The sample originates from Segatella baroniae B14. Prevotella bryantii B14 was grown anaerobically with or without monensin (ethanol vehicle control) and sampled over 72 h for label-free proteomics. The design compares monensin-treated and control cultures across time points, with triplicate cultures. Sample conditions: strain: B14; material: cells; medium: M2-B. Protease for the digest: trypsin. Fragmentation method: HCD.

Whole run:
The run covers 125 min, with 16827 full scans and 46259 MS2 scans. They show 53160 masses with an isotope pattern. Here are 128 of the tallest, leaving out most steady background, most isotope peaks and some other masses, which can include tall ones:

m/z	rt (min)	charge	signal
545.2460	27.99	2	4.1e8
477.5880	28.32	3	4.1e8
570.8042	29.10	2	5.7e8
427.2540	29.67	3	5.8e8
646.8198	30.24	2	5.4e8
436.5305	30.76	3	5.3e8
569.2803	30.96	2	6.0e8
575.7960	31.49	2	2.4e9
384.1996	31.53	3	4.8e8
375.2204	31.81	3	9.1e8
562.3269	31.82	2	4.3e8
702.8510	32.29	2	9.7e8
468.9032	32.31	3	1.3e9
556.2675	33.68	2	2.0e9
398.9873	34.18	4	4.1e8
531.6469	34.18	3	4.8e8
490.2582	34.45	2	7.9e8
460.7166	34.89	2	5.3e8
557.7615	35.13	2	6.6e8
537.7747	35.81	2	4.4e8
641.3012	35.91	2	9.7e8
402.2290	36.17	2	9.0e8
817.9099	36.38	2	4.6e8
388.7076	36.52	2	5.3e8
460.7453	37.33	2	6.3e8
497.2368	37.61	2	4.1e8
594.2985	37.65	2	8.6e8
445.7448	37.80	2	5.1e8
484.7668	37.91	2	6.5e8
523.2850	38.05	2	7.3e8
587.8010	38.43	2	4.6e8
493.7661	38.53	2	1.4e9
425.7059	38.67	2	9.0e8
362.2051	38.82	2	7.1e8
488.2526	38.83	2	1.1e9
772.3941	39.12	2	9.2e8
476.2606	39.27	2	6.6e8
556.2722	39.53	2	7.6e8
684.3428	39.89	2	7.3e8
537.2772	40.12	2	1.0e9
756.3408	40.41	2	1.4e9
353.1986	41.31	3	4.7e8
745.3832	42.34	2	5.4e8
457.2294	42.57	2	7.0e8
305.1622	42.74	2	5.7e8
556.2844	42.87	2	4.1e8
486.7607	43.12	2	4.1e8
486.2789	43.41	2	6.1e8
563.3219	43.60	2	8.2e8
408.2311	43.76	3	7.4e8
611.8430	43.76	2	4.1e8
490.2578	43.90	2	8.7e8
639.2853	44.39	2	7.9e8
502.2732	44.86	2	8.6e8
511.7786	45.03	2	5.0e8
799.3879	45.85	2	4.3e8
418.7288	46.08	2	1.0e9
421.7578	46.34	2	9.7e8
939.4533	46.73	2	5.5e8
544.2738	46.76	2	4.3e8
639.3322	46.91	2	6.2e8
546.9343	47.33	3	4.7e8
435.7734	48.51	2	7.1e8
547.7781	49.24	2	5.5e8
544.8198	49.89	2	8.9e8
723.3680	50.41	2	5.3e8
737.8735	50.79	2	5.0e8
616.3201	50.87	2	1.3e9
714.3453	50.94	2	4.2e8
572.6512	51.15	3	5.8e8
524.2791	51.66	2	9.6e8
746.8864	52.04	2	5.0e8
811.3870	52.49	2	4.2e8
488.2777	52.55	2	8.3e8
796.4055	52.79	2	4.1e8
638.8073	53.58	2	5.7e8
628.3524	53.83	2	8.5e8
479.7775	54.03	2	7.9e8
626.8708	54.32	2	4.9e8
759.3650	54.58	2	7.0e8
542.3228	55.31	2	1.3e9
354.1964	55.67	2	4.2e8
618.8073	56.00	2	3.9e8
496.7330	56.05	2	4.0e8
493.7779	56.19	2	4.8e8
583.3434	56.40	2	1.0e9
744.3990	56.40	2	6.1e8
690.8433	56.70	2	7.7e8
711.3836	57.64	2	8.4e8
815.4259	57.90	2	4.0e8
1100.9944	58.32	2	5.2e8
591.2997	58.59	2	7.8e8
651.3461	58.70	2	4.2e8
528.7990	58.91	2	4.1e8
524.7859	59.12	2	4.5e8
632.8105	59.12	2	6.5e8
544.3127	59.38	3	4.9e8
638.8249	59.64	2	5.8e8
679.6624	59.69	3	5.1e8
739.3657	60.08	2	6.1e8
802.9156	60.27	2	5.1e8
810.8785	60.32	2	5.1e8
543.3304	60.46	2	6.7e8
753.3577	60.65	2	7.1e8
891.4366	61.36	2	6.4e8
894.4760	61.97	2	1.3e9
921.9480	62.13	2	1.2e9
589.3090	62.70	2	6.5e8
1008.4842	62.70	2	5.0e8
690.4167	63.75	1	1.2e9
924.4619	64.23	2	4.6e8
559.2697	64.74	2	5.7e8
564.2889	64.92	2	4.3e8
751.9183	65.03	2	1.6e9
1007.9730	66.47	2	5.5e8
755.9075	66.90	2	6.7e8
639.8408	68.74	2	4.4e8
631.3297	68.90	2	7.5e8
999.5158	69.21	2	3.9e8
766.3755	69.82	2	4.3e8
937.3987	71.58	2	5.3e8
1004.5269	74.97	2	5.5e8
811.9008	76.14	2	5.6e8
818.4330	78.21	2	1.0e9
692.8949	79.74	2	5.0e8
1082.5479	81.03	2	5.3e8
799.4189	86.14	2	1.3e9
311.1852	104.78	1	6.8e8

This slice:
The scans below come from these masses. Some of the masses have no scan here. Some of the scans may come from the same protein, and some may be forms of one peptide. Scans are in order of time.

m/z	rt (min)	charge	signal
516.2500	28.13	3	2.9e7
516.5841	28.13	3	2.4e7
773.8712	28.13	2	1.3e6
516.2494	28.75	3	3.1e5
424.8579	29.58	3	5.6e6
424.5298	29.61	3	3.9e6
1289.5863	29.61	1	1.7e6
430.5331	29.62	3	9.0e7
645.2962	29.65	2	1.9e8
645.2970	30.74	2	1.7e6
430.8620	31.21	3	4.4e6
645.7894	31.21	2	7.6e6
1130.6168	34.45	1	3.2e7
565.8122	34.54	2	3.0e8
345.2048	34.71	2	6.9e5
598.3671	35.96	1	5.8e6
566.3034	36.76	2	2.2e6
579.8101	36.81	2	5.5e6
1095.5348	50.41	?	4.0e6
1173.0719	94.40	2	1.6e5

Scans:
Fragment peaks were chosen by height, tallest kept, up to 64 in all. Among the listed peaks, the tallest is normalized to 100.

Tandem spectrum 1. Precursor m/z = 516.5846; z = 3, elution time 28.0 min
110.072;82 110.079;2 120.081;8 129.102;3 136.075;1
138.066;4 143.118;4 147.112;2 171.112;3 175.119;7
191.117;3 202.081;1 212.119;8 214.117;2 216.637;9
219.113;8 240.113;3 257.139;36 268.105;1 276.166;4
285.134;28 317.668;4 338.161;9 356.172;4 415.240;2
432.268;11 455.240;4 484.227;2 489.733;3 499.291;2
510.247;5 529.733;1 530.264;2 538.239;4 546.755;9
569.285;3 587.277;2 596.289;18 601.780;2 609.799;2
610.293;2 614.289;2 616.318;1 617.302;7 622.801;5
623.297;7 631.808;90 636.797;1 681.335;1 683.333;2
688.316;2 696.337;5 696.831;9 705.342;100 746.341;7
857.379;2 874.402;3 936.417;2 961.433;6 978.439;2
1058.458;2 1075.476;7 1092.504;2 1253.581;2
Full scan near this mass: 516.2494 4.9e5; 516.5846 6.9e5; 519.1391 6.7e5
Putative peptide: HFAVNSQESDRTR isolated at M+1
Estimated confidence: 99%
Next best: -
From: Exo-1,4-beta glucosidase (PBR_0352, D8DY03, Segatella baroniae)
What each peak is:
* 110.072 = imm H
* 120.081 = imm F
* 143.118 = internal-AV-CO
* 171.112 = internal-AV
* 175.119 = y1
* 191.117 = internal-FA-CO
* 202.081 = internal-NS
* 214.117 = internal-VN
* 216.637 = y3²⁺
* 219.113 = internal-FA
* 257.139 = a2
* 276.166 = y2
* 285.134 = b2
* 317.668 = y5²⁺
* 338.161 = b3-H2O
* 356.172 = b3
* 415.240 = y3-NH3
* 432.268 = y3
* 455.240 = b4
* 489.733 = y8²⁺
* 510.247 = precursor-H2O³⁺
* 530.264 = y4-NH3
* 538.239 = y9-NH3²⁺
* 546.755 = y9²⁺
* 569.285 = b5
* 596.289 = y10²⁺
* 616.318 = y5-H2O
* 617.302 = y5-NH3
* 622.801 = y11-H2O²⁺
* 623.297 = y11-NH3²⁺
* 631.808 = y11²⁺
* 696.337 = y12-H2O²⁺
* 696.831 = y12-NH3²⁺
* 705.342 = y12²⁺
* 746.341 = y6-NH3
* 874.402 = y7-NH3
* 961.433 = y8-NH3
* 1075.476 = y9-NH3
* 1092.504 = y9

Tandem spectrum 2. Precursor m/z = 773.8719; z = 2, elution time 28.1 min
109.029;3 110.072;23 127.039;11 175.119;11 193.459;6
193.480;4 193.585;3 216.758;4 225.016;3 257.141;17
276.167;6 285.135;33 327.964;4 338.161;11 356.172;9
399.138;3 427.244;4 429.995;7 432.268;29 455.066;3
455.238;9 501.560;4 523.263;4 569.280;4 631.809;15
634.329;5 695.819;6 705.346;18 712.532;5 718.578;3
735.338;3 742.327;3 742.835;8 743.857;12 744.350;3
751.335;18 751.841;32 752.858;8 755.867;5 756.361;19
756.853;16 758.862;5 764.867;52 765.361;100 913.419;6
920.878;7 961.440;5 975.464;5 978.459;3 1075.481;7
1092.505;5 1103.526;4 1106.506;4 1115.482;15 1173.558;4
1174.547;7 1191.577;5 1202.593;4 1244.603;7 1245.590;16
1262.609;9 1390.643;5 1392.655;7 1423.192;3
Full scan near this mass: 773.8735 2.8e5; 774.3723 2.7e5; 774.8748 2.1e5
Putative peptide: HFAVNSQESDRTR
Estimated confidence: 99%
Next best: -
From: Exo-1,4-beta glucosidase (PBR_0352, D8DY03, Segatella baroniae)
What each peak is:
* 110.072 = imm H
* 175.119 = y1
* 257.141 = a2
* 276.167 = y2
* 285.135 = b2
* 338.161 = b3-H2O
* 356.172 = b3
* 427.244 = a4
* 432.268 = y3
* 455.238 = b4
* 569.280 = b5
* 631.809 = y11²⁺
* 634.329 = y5
* 705.346 = y12²⁺
* 764.867 = precursor-H2O²⁺
* 765.361 = precursor-NH3²⁺
* 913.419 = b8
* 961.440 = y8-NH3
* 978.459 = y8
* 1075.481 = y9-NH3
* 1092.505 = y9
* 1115.482 = b10
* 1173.558 = y10-H2O
* 1174.547 = y10-NH3
* 1191.577 = y10
* 1244.603 = y11-H2O
* 1245.590 = y11-NH3
* 1262.609 = y11
* 1392.655 = y12-NH3

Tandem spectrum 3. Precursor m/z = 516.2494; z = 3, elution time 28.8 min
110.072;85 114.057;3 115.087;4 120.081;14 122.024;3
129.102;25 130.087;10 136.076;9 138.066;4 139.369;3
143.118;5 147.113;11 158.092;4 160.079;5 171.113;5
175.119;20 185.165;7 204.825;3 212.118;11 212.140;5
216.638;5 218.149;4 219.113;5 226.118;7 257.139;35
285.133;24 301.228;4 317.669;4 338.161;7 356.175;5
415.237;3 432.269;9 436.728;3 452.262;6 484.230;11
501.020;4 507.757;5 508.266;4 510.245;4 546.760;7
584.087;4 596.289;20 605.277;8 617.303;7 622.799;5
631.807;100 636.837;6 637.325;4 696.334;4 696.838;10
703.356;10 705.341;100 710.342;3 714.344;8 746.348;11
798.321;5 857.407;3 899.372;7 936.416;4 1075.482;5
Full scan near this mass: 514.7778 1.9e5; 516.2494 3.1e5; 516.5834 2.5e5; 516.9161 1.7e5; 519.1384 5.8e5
Same neutral mass as scan 2, at another charge. The peaks in common include that scan's b2, b3, y1, y3, y11²⁺ and y12²⁺.
Putative peptide: HFAVNSQESDRTR
Estimated confidence: 99%
Next best: -
From: Exo-1,4-beta glucosidase (PBR_0352, D8DY03, Segatella baroniae)
What each peak is:
* 110.072 = imm H
* 120.081 = imm F
* 143.118 = internal-AV-CO
* 158.092 = y1-NH3
* 171.113 = internal-AV
* 175.119 = y1
* 216.638 = y3²⁺
* 219.113 = internal-FA
* 257.139 = a2
* 285.133 = b2
* 317.669 = y5²⁺
* 338.161 = b3-H2O
* 356.175 = b3
* 415.237 = y3-NH3
* 432.269 = y3
* 510.245 = precursor-H2O³⁺
* 546.760 = y9²⁺
* 596.289 = y10²⁺
* 617.303 = y5-NH3
* 622.799 = y11-H2O²⁺
* 631.807 = y11²⁺
* 696.334 = y12-H2O²⁺
* 696.838 = y12-NH3²⁺
* 705.341 = y12²⁺
* 746.348 = y6-NH3
* 1075.482 = y9-NH3

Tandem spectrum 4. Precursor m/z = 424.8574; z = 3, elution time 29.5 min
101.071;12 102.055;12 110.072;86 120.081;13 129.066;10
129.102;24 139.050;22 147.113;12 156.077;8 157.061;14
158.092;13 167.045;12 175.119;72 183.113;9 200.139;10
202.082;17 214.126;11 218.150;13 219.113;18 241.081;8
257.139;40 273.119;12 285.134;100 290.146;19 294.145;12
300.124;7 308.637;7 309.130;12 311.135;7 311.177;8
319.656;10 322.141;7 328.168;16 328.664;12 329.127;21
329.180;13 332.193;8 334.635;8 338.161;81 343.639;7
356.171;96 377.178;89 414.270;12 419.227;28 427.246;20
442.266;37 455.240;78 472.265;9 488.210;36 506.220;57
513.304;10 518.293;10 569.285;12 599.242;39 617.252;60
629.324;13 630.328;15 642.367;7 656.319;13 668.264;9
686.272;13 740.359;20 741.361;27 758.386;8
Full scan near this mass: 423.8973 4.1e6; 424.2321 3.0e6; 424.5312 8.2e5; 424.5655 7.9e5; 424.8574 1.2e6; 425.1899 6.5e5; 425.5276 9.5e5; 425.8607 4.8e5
Against scan 3, this peptide measures about 274.18 Da lighter. The peaks in common include scan 3's b2, b3 and y1.
Putative peptide: HFAVNSQ(-nh3)ESDR
Estimated confidence: 90%
Next best: -
From: Exo-1,4-beta glucosidase (PBR_0352, D8DY03, Segatella baroniae)
What each peak is:
* 102.055 = imm E
* 110.072 = imm H
* 120.081 = imm F
* 158.092 = y1-NH3
* 175.119 = y1
* 202.082 = internal-NS
* 219.113 = internal-FA
* 241.081 = internal-Q(-nh3)E
* 257.139 = a2
* 273.119 = y2-NH3
* 285.134 = b2
* 290.146 = y2
* 300.124 = y5-H2O²⁺
* 309.130 = y5²⁺
* 319.656 = b6-H2O²⁺
* 328.664 = b6²⁺
* 338.161 = b3-H2O
* 343.639 = y6-H2O²⁺
* 356.171 = b3
* 377.178 = y3
* 427.246 = a4
* 455.240 = b4
* 488.210 = y4-H2O
* 506.220 = y4
* 569.285 = b5
* 599.242 = y5-H2O
* 617.252 = y5
* 656.319 = b6
* 686.272 = y6-H2O

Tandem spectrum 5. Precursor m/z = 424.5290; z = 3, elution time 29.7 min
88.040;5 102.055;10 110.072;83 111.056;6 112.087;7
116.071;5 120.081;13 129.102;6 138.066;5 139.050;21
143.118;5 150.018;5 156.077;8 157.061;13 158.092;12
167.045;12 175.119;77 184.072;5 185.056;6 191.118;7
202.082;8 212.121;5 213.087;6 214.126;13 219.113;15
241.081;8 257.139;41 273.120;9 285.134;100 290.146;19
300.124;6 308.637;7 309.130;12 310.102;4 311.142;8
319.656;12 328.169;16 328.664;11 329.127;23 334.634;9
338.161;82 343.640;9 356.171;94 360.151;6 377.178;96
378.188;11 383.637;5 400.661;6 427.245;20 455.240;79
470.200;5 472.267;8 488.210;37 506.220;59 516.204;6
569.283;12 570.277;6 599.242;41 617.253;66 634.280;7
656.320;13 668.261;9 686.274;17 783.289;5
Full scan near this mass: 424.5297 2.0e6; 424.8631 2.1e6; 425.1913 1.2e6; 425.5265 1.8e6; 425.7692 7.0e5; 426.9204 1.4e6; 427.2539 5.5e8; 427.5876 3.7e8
Putative peptide: HFAVNSQE(-h2o)SDR
Estimated confidence: 45%
Next best: HFAVNS(-h2o)QESDR [45%]
Same sequence; the site is what is uncertain.
From: Exo-1,4-beta glucosidase (PBR_0352, D8DY03, Segatella baroniae)
What each peak is, assuming the first:
* 88.040 = imm D
* 110.072 = imm H
* 112.087 = imm R-NH3
* 120.081 = imm F
* 158.092 = y1-NH3
* 175.119 = y1
* 184.072 = internal-NS-H2O
* 191.118 = internal-FA-CO
* 202.082 = internal-NS
* 219.113 = internal-FA
* 257.139 = a2
* 273.120 = y2-NH3
* 285.134 = b2
* 290.146 = y2
* 300.124 = y5-NH3²⁺
* 308.637 = y5²⁺
* 319.656 = b6-H2O²⁺
* 328.664 = b6²⁺
* 338.161 = b3-H2O
* 343.640 = y6-NH3²⁺
* 356.171 = b3
* 360.151 = y3-NH3
* 377.178 = y3
* 400.661 = y7-NH3²⁺
* 427.245 = a4
* 455.240 = b4
* 470.200 = y4-H2O
* 488.210 = y4
* 569.283 = b5
* 599.242 = y5-NH3
* 656.320 = b6
* 686.274 = y6-NH3

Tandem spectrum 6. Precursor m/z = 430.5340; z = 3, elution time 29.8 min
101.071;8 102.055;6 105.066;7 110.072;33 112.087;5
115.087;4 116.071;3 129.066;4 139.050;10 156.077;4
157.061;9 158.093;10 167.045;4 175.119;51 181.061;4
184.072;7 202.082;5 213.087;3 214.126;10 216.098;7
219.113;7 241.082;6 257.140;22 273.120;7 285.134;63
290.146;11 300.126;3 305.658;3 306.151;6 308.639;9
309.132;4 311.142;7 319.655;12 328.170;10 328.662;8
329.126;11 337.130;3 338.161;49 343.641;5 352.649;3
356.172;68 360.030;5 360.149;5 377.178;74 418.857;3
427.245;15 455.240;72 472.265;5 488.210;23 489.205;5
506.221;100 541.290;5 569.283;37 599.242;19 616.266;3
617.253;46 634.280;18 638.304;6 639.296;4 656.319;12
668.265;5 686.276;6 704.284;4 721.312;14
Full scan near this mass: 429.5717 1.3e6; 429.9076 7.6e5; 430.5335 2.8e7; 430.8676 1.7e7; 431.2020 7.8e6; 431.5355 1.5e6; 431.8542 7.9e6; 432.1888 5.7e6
Relative to scan 4, this peptide measures about 17.03 Da heavier. Recurring here: that scan's b4, b5, b6, b6²⁺, y1, y2, y3 and y4. Moved by the same mass: that scan's y5 to 634.280.
Putative peptide: HFAVNSQESDR
Estimated confidence: 99%
Next best: -
From: Exo-1,4-beta glucosidase (PBR_0352, D8DY03, Segatella baroniae)
What each peak is:
* 101.071 = imm Q
* 102.055 = imm E
* 110.072 = imm H
* 112.087 = imm R-NH3
* 158.093 = y1-NH3
* 175.119 = y1
* 184.072 = internal-NS-H2O
* 202.082 = internal-NS
* 216.098 = internal-SQ
* 219.113 = internal-FA
* 257.140 = a2
* 273.120 = y2-NH3
* 285.134 = b2
* 290.146 = y2
* 308.639 = y5-H2O²⁺
* 309.132 = y5-NH3²⁺
* 319.655 = b6-H2O²⁺
* 328.662 = b6²⁺
* 338.161 = b3-H2O
* 352.649 = y6-NH3²⁺
* 356.172 = b3
* 360.149 = y3-NH3
* 377.178 = y3
* 427.245 = a4
* 455.240 = b4
* 488.210 = y4-H2O
* 506.221 = y4
* 541.290 = a5
* 569.283 = b5
* 616.266 = y5-H2O
* 617.253 = y5-NH3
* 634.280 = y5
* 638.304 = b6-H2O
* 656.319 = b6
* 704.284 = y6-NH3
* 721.312 = y6

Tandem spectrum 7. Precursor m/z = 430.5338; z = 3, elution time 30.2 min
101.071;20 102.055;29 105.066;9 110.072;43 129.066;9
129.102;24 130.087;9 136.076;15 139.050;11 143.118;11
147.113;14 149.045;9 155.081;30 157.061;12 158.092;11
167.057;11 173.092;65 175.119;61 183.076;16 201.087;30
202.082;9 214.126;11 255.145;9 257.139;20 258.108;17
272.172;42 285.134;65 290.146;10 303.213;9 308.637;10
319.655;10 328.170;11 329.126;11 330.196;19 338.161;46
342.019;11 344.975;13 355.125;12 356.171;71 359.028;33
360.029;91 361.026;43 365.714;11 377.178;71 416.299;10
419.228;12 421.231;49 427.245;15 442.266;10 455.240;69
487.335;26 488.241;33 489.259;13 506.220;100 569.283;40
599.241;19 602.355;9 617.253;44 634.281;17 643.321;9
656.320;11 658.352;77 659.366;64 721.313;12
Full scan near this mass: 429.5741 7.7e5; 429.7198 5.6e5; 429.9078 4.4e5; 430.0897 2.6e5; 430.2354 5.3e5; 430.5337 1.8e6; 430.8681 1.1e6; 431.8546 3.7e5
Same precursor as scan 6 and at about the same time. Shared peaks include that scan's b5, b6, y1, y2, y3, y4, y5 and y6.
Putative peptide: HFAVNSQESDR
Estimated confidence: 99%
Next best: -
From: Exo-1,4-beta glucosidase (PBR_0352, D8DY03, Segatella baroniae)
What each peak is:
* 101.071 = imm Q
* 102.055 = imm E
* 110.072 = imm H
* 158.092 = y1-NH3
* 175.119 = y1
* 202.082 = internal-NS
* 257.139 = a2
* 258.108 = internal-QE
* 285.134 = b2
* 290.146 = y2
* 308.637 = y5-H2O²⁺
* 319.655 = b6-H2O²⁺
* 338.161 = b3-H2O
* 356.171 = b3
* 377.178 = y3
* 427.245 = a4
* 455.240 = b4
* 506.220 = y4
* 569.283 = b5
* 617.253 = y5-NH3
* 634.281 = y5
* 656.320 = b6
* 721.313 = y6

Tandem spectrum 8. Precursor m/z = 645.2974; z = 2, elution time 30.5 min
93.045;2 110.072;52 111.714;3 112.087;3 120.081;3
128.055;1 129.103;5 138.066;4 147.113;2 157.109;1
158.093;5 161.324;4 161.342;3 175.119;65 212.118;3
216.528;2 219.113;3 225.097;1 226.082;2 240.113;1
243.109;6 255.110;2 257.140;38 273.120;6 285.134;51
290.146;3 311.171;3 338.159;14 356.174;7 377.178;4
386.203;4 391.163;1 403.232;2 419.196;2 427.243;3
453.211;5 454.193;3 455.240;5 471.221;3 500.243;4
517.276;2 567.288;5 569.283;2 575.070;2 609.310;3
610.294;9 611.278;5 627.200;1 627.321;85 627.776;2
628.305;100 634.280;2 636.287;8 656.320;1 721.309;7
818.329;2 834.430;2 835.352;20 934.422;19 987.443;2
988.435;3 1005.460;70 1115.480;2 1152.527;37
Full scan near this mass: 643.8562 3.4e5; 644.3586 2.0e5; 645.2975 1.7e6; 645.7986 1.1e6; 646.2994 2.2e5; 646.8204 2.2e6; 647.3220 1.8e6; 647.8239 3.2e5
Same neutral mass as scan 6, in a different charge state. Recurring here: that scan's b4, b5, b6, y1, y2, y3, y5 and y6.
Putative peptide: HFAVNSQESDR
Estimated confidence: 99%
Next best: -
From: Exo-1,4-beta glucosidase (PBR_0352, D8DY03, Segatella baroniae)
What each peak is:
* 110.072 = imm H
* 112.087 = imm R-NH3
* 120.081 = imm F
* 157.109 = y1-H2O
* 158.093 = y1-NH3
* 175.119 = y1
* 219.113 = internal-FA
* 257.140 = a2
* 273.120 = y2-NH3
* 285.134 = b2
* 290.146 = y2
* 338.159 = b3-H2O
* 356.174 = b3
* 377.178 = y3
* 427.243 = a4
* 455.240 = b4
* 569.283 = b5
* 634.280 = y5
* 636.287 = precursor-H2O²⁺
* 656.320 = b6
* 721.309 = y6
* 818.329 = y7-NH3
* 835.352 = y7
* 934.422 = y8
* 987.443 = y9-H2O
* 988.435 = y9-NH3
* 1005.460 = y9
* 1115.480 = b10
* 1152.527 = y10

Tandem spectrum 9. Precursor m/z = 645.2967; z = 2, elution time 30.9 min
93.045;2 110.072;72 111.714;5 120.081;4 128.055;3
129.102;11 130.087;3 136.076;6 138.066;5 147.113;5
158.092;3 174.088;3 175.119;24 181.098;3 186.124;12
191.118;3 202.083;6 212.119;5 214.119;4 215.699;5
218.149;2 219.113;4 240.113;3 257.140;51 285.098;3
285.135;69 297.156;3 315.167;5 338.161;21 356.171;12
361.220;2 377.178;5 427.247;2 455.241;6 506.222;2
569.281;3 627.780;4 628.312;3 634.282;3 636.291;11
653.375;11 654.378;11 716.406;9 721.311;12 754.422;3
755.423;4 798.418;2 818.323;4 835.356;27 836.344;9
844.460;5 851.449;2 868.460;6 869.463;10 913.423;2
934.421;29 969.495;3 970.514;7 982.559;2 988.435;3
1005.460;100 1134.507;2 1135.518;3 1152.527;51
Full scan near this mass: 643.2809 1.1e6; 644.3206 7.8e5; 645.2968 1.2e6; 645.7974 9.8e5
Same neutral mass as scan 7, in a different charge state. Shared peaks include scan 7's b3, b4, b5, y1, y3, y4, y5 and y6.
Putative peptide: HFAVNSQESDR
Estimated confidence: 99%
Next best: -
From: Exo-1,4-beta glucosidase (PBR_0352, D8DY03, Segatella baroniae)
What each peak is:
* 110.072 = imm H
* 120.081 = imm F
* 158.092 = y1-NH3
* 174.088 = internal-NS-CO
* 175.119 = y1
* 186.124 = internal-VN-CO
* 191.118 = internal-FA-CO
* 202.083 = internal-NS
* 214.119 = internal-VN
* 219.113 = internal-FA
* 257.140 = a2
* 285.135 = b2
* 338.161 = b3-H2O
* 356.171 = b3
* 377.178 = y3
* 427.247 = a4
* 455.241 = b4
* 506.222 = y4
* 569.281 = b5
* 634.282 = y5
* 636.291 = precursor-H2O²⁺
* 721.311 = y6
* 818.323 = y7-NH3
* 835.356 = y7
* 913.423 = b8
* 934.421 = y8
* 988.435 = y9-NH3
* 1005.460 = y9
* 1134.507 = y10-H2O
* 1135.518 = y10-H2O iso1
* 1152.527 = y10

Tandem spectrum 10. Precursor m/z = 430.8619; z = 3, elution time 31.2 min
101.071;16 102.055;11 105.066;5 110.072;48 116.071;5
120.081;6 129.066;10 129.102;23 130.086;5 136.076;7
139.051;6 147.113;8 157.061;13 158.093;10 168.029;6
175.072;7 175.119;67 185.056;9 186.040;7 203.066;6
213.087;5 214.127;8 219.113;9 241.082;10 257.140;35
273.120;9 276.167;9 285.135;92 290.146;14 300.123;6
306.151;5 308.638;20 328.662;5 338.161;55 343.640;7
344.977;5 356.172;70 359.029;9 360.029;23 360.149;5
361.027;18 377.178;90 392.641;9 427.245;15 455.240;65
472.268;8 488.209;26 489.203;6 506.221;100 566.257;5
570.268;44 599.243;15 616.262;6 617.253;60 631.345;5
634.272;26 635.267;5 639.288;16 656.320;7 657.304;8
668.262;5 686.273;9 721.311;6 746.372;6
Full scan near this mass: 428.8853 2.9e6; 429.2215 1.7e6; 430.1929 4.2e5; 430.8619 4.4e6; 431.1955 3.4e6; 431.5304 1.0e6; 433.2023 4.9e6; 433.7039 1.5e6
Relative to scan 8, this peptide measures about 0.98 Da heavier. The peaks in common include that scan's b2, b3, b4, y1, y2, y3 and y6. Moved by the same mass: that scan's b5 to 570.268, b6 to 657.304.
Putative peptide: HFAVN(deam)SQESDR
Estimated confidence: 99%
Next best: -
From: Exo-1,4-beta glucosidase (PBR_0352, D8DY03, Segatella baroniae)
What each peak is:
* 101.071 = imm Q
* 102.055 = imm E
* 110.072 = imm H
* 120.081 = imm F
* 158.093 = y1-NH3
* 175.072 = internal-N(deam)S-CO
* 175.119 = y1
* 185.056 = internal-N(deam)S-H2O
* 203.066 = internal-N(deam)S
* 219.113 = internal-FA
* 257.140 = a2
* 273.120 = y2-NH3
* 285.135 = b2
* 290.146 = y2
* 308.638 = y5-H2O²⁺
* 338.161 = b3-H2O
* 356.172 = b3
* 360.149 = y3-NH3
* 377.178 = y3
* 427.245 = a4
* 455.240 = b4
* 488.209 = y4-H2O
* 506.221 = y4
* 570.268 = b5
* 617.253 = y5-NH3
* 639.288 = b6-H2O
* 657.304 = b6
* 721.311 = y6

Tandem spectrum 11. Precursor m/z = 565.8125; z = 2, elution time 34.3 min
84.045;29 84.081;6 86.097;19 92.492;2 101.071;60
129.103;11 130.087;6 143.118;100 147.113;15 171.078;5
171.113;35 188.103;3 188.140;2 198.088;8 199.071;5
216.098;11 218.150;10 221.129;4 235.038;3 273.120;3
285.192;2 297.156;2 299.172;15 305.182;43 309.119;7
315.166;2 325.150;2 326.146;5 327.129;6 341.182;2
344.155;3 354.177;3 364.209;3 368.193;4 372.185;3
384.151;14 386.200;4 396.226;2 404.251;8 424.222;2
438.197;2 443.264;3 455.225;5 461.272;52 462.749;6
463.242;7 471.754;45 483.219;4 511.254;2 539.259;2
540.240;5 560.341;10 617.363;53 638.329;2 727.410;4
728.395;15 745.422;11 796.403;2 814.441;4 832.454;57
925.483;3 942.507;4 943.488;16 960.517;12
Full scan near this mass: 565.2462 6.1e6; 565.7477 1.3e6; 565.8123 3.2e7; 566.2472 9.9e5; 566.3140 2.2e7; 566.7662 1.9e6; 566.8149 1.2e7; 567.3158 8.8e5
Putative peptide: GIQSQGVGVSAK
Estimated confidence: 99%
Next best: -
From: Exo-1,4-beta glucosidase (PBR_0352, D8DY03, Segatella baroniae)
What each peak is:
* 84.045 = imm Q-NH3
* 84.081 = imm K-NH3
* 86.097 = imm L/I
* 101.071 = imm Q
* 129.103 = y1-H2O
* 130.087 = y1-NH3
* 143.118 = a2
* 147.113 = y1
* 171.113 = b2
* 188.103 = internal-QS-CO
* 198.088 = internal-QS-H2O
* 216.098 = internal-QS
* 218.150 = y2
* 273.120 = internal-SQG
* 299.172 = b3
* 305.182 = y3
* 315.166 = internal-GVSA
* 326.146 = internal-QSQ-H2O
* 344.155 = internal-QSQ
* 364.209 = y8-H2O²⁺
* 368.193 = b4-H2O
* 386.200 = b4
* 404.251 = y4
* 443.264 = y5-H2O
* 461.272 = y5
* 471.754 = y10-H2O²⁺
* 560.341 = y6
* 617.363 = y7
* 727.410 = y8-H2O
* 728.395 = y8-NH3
* 745.422 = y8
* 814.441 = y9-H2O
* 832.454 = y9
* 942.507 = y10-H2O
* 943.488 = y10-NH3
* 960.517 = y10

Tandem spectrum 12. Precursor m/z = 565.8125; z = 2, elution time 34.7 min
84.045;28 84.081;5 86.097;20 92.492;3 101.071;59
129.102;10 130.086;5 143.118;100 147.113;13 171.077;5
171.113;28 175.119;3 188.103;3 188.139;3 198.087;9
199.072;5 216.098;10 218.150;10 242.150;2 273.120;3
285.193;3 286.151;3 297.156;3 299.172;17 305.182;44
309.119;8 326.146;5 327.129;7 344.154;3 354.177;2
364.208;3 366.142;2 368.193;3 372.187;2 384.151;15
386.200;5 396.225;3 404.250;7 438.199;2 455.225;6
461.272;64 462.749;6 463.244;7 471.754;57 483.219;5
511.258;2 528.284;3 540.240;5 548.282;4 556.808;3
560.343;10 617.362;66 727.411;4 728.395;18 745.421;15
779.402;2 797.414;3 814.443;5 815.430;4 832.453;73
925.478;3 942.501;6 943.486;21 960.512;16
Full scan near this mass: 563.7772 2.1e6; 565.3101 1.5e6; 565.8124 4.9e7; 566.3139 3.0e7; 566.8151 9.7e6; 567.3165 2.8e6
The same precursor as scan 11 and at about the same time. Recurring here: that scan's y3, y4, y5, y6, y7, y8, y9 and y10.
Putative peptide: GIQSQGVGVSAK
Estimated confidence: 99%
Next best: -
From: Exo-1,4-beta glucosidase (PBR_0352, D8DY03, Segatella baroniae)
What each peak is:
* 84.045 = imm Q-NH3
* 84.081 = imm K-NH3
* 86.097 = imm L/I
* 101.071 = imm Q
* 129.102 = y1-H2O
* 130.086 = y1-NH3
* 143.118 = a2
* 147.113 = y1
* 171.113 = b2
* 188.103 = internal-QS-CO
* 198.087 = internal-QS-H2O
* 216.098 = internal-QS
* 218.150 = y2
* 242.150 = internal-IQ
* 273.120 = internal-SQG
* 299.172 = b3
* 305.182 = y3
* 326.146 = internal-QSQ-H2O
* 344.154 = internal-QSQ
* 364.208 = y8-H2O²⁺
* 368.193 = b4-H2O
* 372.187 = internal-SQGV
* 386.200 = b4
* 404.250 = y4
* 461.272 = y5
* 471.754 = y10-H2O²⁺
* 556.808 = precursor-H2O²⁺
* 560.343 = y6
* 617.362 = y7
* 727.411 = y8-H2O
* 728.395 = y8-NH3
* 745.421 = y8
* 814.443 = y9-H2O
* 815.430 = y9-NH3
* 832.453 = y9
* 942.501 = y10-H2O
* 943.486 = y10-NH3
* 960.512 = y10

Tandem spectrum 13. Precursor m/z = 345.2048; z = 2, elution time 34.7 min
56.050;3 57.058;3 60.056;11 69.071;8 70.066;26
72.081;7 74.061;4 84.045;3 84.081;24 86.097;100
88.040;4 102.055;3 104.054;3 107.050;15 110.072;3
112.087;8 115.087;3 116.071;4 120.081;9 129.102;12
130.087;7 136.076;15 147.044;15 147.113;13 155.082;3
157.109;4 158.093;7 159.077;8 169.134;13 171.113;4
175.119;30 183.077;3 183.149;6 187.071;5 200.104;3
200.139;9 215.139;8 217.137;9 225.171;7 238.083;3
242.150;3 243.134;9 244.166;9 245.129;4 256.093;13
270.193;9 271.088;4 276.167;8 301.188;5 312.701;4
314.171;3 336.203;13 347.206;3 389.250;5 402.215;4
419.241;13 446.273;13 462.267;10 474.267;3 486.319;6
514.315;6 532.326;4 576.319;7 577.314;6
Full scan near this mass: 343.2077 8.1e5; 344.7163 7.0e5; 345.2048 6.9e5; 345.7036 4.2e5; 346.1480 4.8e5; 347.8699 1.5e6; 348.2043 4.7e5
Putative peptide: IGAAMVK
Estimated confidence: 40%
Next best: other [60%]
From: Exo-1,4-beta glucosidase (PBR_0352, D8DY03, Segatella baroniae), if the peptide is right
What each peak is:
* 72.081 = imm V
* 84.081 = imm K-NH3
* 86.097 = imm L/I
* 104.054 = imm M
* 129.102 = y1-H2O
* 130.087 = y1-NH3
* 147.113 = y1
* 171.113 = b2
* 200.104 = internal-GAA
* 242.150 = b3
* 336.203 = precursor-H2O²⁺
* 576.319 = y6

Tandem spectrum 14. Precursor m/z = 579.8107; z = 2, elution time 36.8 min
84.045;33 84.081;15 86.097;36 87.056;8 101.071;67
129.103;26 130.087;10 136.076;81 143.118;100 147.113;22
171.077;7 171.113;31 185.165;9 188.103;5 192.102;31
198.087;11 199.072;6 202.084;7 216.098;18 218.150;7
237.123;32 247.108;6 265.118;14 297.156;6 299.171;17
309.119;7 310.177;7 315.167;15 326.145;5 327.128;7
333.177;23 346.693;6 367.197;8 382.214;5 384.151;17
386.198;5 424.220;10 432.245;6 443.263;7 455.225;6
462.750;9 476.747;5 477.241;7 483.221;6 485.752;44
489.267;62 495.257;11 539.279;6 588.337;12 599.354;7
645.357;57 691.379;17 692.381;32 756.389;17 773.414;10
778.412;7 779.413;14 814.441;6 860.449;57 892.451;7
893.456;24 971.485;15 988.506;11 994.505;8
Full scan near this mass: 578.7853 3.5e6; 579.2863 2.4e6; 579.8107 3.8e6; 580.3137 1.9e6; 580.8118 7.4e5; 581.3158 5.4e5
Compared with scan 11, the neutral mass is about 28.00 Da heavier. Recurring here: scan 11's b2, b3, y1 and y2. Shifted by that mass: scan 11's y3 to 333.177, y4 to 432.245, y5 to 489.267, y6 to 588.337, y7 to 645.357.
Putative peptide: GIQSQGVGVS(fo)AK
Estimated confidence: 90%
Next best: -
From: Exo-1,4-beta glucosidase (PBR_0352, D8DY03, Segatella baroniae)
What each peak is:
* 84.045 = imm Q-NH3
* 84.081 = imm K-NH3
* 86.097 = imm L/I
* 101.071 = imm Q
* 129.103 = y1-H2O
* 130.087 = y1-NH3
* 143.118 = a2
* 147.113 = y1
* 171.113 = b2
* 188.103 = internal-QS-CO
* 198.087 = internal-QS-H2O
* 216.098 = internal-QS
* 218.150 = y2
* 299.171 = b3
* 315.167 = y3-H2O
* 333.177 = y3
* 432.245 = y4
* 485.752 = y10-H2O²⁺
* 489.267 = y5
* 588.337 = y6
* 645.357 = y7
* 756.389 = y8-NH3
* 773.414 = y8
* 860.449 = y9
* 971.485 = y10-NH3
* 988.506 = y10
* 994.505 = b11-H2O

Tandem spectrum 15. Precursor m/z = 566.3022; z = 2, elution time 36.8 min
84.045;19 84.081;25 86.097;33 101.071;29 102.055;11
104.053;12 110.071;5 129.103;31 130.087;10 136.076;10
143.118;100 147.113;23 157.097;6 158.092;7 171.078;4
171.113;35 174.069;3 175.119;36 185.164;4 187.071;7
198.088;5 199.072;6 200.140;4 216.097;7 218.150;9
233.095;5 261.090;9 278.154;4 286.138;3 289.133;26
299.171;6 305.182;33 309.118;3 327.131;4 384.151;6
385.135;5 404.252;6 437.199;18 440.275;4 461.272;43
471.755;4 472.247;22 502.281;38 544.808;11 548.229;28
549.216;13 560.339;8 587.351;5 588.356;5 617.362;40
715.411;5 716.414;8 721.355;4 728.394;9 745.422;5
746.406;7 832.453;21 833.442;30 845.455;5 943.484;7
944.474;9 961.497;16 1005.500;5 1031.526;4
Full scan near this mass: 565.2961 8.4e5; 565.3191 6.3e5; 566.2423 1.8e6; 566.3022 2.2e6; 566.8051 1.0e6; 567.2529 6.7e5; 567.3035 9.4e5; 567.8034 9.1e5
Compared with scan 11, the neutral mass is about 0.98 Da heavier. Recurring here: that scan's b3, y1, y2, y3, y4, y5, y6 and y7. Moved by the same mass: that scan's y8 to 746.406, y9 to 833.442, y10 to 961.497.
Putative peptide: GIQSQ(deam)GVGVSAK
Estimated confidence: 85%
Next best: GIQ(deam)SQGVGVSAK [10%]
Same sequence; the site is what is uncertain.
From: Exo-1,4-beta glucosidase (PBR_0352, D8DY03, Segatella baroniae)
What each peak is, assuming the first:
* 84.045 = imm Q-NH3
* 84.081 = imm K-NH3
* 86.097 = imm L/I
* 101.071 = imm Q
* 129.103 = y1-H2O
* 130.087 = y1-NH3
* 143.118 = a2
* 147.113 = y1
* 157.097 = internal-GV
* 171.113 = b2
* 187.071 = internal-Q(deam)G
* 198.088 = internal-QS-H2O
* 200.140 = y2-H2O
* 216.097 = internal-QS
* 218.150 = y2
* 286.138 = internal-Q(deam)GV
* 299.171 = b3
* 305.182 = y3
* 404.252 = y4
* 461.272 = y5
* 472.247 = y10-H2O²⁺
* 560.339 = y6
* 617.362 = y7
* 728.394 = y8-H2O
* 746.406 = y8
* 833.442 = y9
* 943.484 = y10-H2O
* 944.474 = y10-NH3
* 961.497 = y10

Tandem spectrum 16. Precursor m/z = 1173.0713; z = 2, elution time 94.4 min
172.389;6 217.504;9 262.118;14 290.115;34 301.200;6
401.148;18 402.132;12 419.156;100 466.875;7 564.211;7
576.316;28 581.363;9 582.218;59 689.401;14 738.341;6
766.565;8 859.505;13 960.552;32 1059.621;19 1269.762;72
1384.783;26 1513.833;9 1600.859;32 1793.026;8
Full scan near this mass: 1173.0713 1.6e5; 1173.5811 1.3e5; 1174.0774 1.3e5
Putative peptide: (fo)-NFEYYSEDPIVTGLIGAAMVK
Estimated confidence: 80%
Next best: other [20%]
From: Exo-1,4-beta glucosidase (PBR_0352, D8DY03, Segatella baroniae), if the peptide is right
What each peak is:
* 262.118 = a2
* 290.115 = b2
* 401.148 = b3-H2O
* 402.132 = b3-NH3
* 419.156 = b3
* 564.211 = b4-H2O
* 576.316 = y6
* 581.363 = internal-PIVTGL
* 582.218 = b4
* 689.401 = y7
* 859.505 = y9
* 960.552 = y10
* 1059.621 = y11
* 1269.762 = y13
* 1384.783 = y14
* 1513.833 = y15
* 1600.859 = y16

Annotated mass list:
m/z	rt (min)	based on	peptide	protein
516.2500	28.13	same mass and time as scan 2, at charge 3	HFAVNSQESDRTR	Exo-1,4-beta glucosidase (D8DY03)
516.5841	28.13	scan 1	HFAVNSQESDRTR isolated at M+1	Exo-1,4-beta glucosidase (D8DY03)
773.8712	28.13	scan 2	HFAVNSQESDRTR	Exo-1,4-beta glucosidase (D8DY03)
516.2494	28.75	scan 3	HFAVNSQESDRTR	Exo-1,4-beta glucosidase (D8DY03)
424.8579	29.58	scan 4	HFAVNSQ(-nh3)ESDR	Exo-1,4-beta glucosidase (D8DY03)
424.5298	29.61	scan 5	HFAVNSQE(-h2o)SDR (site uncertain)	Exo-1,4-beta glucosidase (D8DY03)
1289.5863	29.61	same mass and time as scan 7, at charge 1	HFAVNSQESDR	Exo-1,4-beta glucosidase (D8DY03)
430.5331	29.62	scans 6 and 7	HFAVNSQESDR	Exo-1,4-beta glucosidase (D8DY03)
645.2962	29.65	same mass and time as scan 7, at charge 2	HFAVNSQESDR	Exo-1,4-beta glucosidase (D8DY03)
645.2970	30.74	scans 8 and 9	HFAVNSQESDR	Exo-1,4-beta glucosidase (D8DY03)
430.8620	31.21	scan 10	HFAVN(deam)SQESDR	Exo-1,4-beta glucosidase (D8DY03)
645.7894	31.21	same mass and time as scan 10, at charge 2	HFAVN(deam)SQESDR	Exo-1,4-beta glucosidase (D8DY03)
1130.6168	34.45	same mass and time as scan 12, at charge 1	GIQSQGVGVSAK	Exo-1,4-beta glucosidase (D8DY03)
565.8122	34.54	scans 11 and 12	GIQSQGVGVSAK	Exo-1,4-beta glucosidase (D8DY03)
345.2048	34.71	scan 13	IGAAMVK (only a guess)	Exo-1,4-beta glucosidase (D8DY03), if the peptide is right
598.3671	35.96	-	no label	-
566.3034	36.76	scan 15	GIQSQ(deam)GVGVSAK (site uncertain)	Exo-1,4-beta glucosidase (D8DY03)
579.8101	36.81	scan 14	GIQSQGVGVS(fo)AK	Exo-1,4-beta glucosidase (D8DY03)
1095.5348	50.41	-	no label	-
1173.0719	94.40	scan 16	(fo)-NFEYYSEDPIVTGLIGAAMVK (uncertain)	Exo-1,4-beta glucosidase (D8DY03), if the peptide is right

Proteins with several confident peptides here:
- Scans 1, 2, 3, 4, 5, 6, 7, 8, 9, 10, 11, 12, 14 and 15: 3 peptides of Exo-1,4-beta glucosidase (PBR_0352, D8DY03, Segatella baroniae). These scans cover residues 184-208 of its 785 residues. Scans 13 and 16 may belong here too.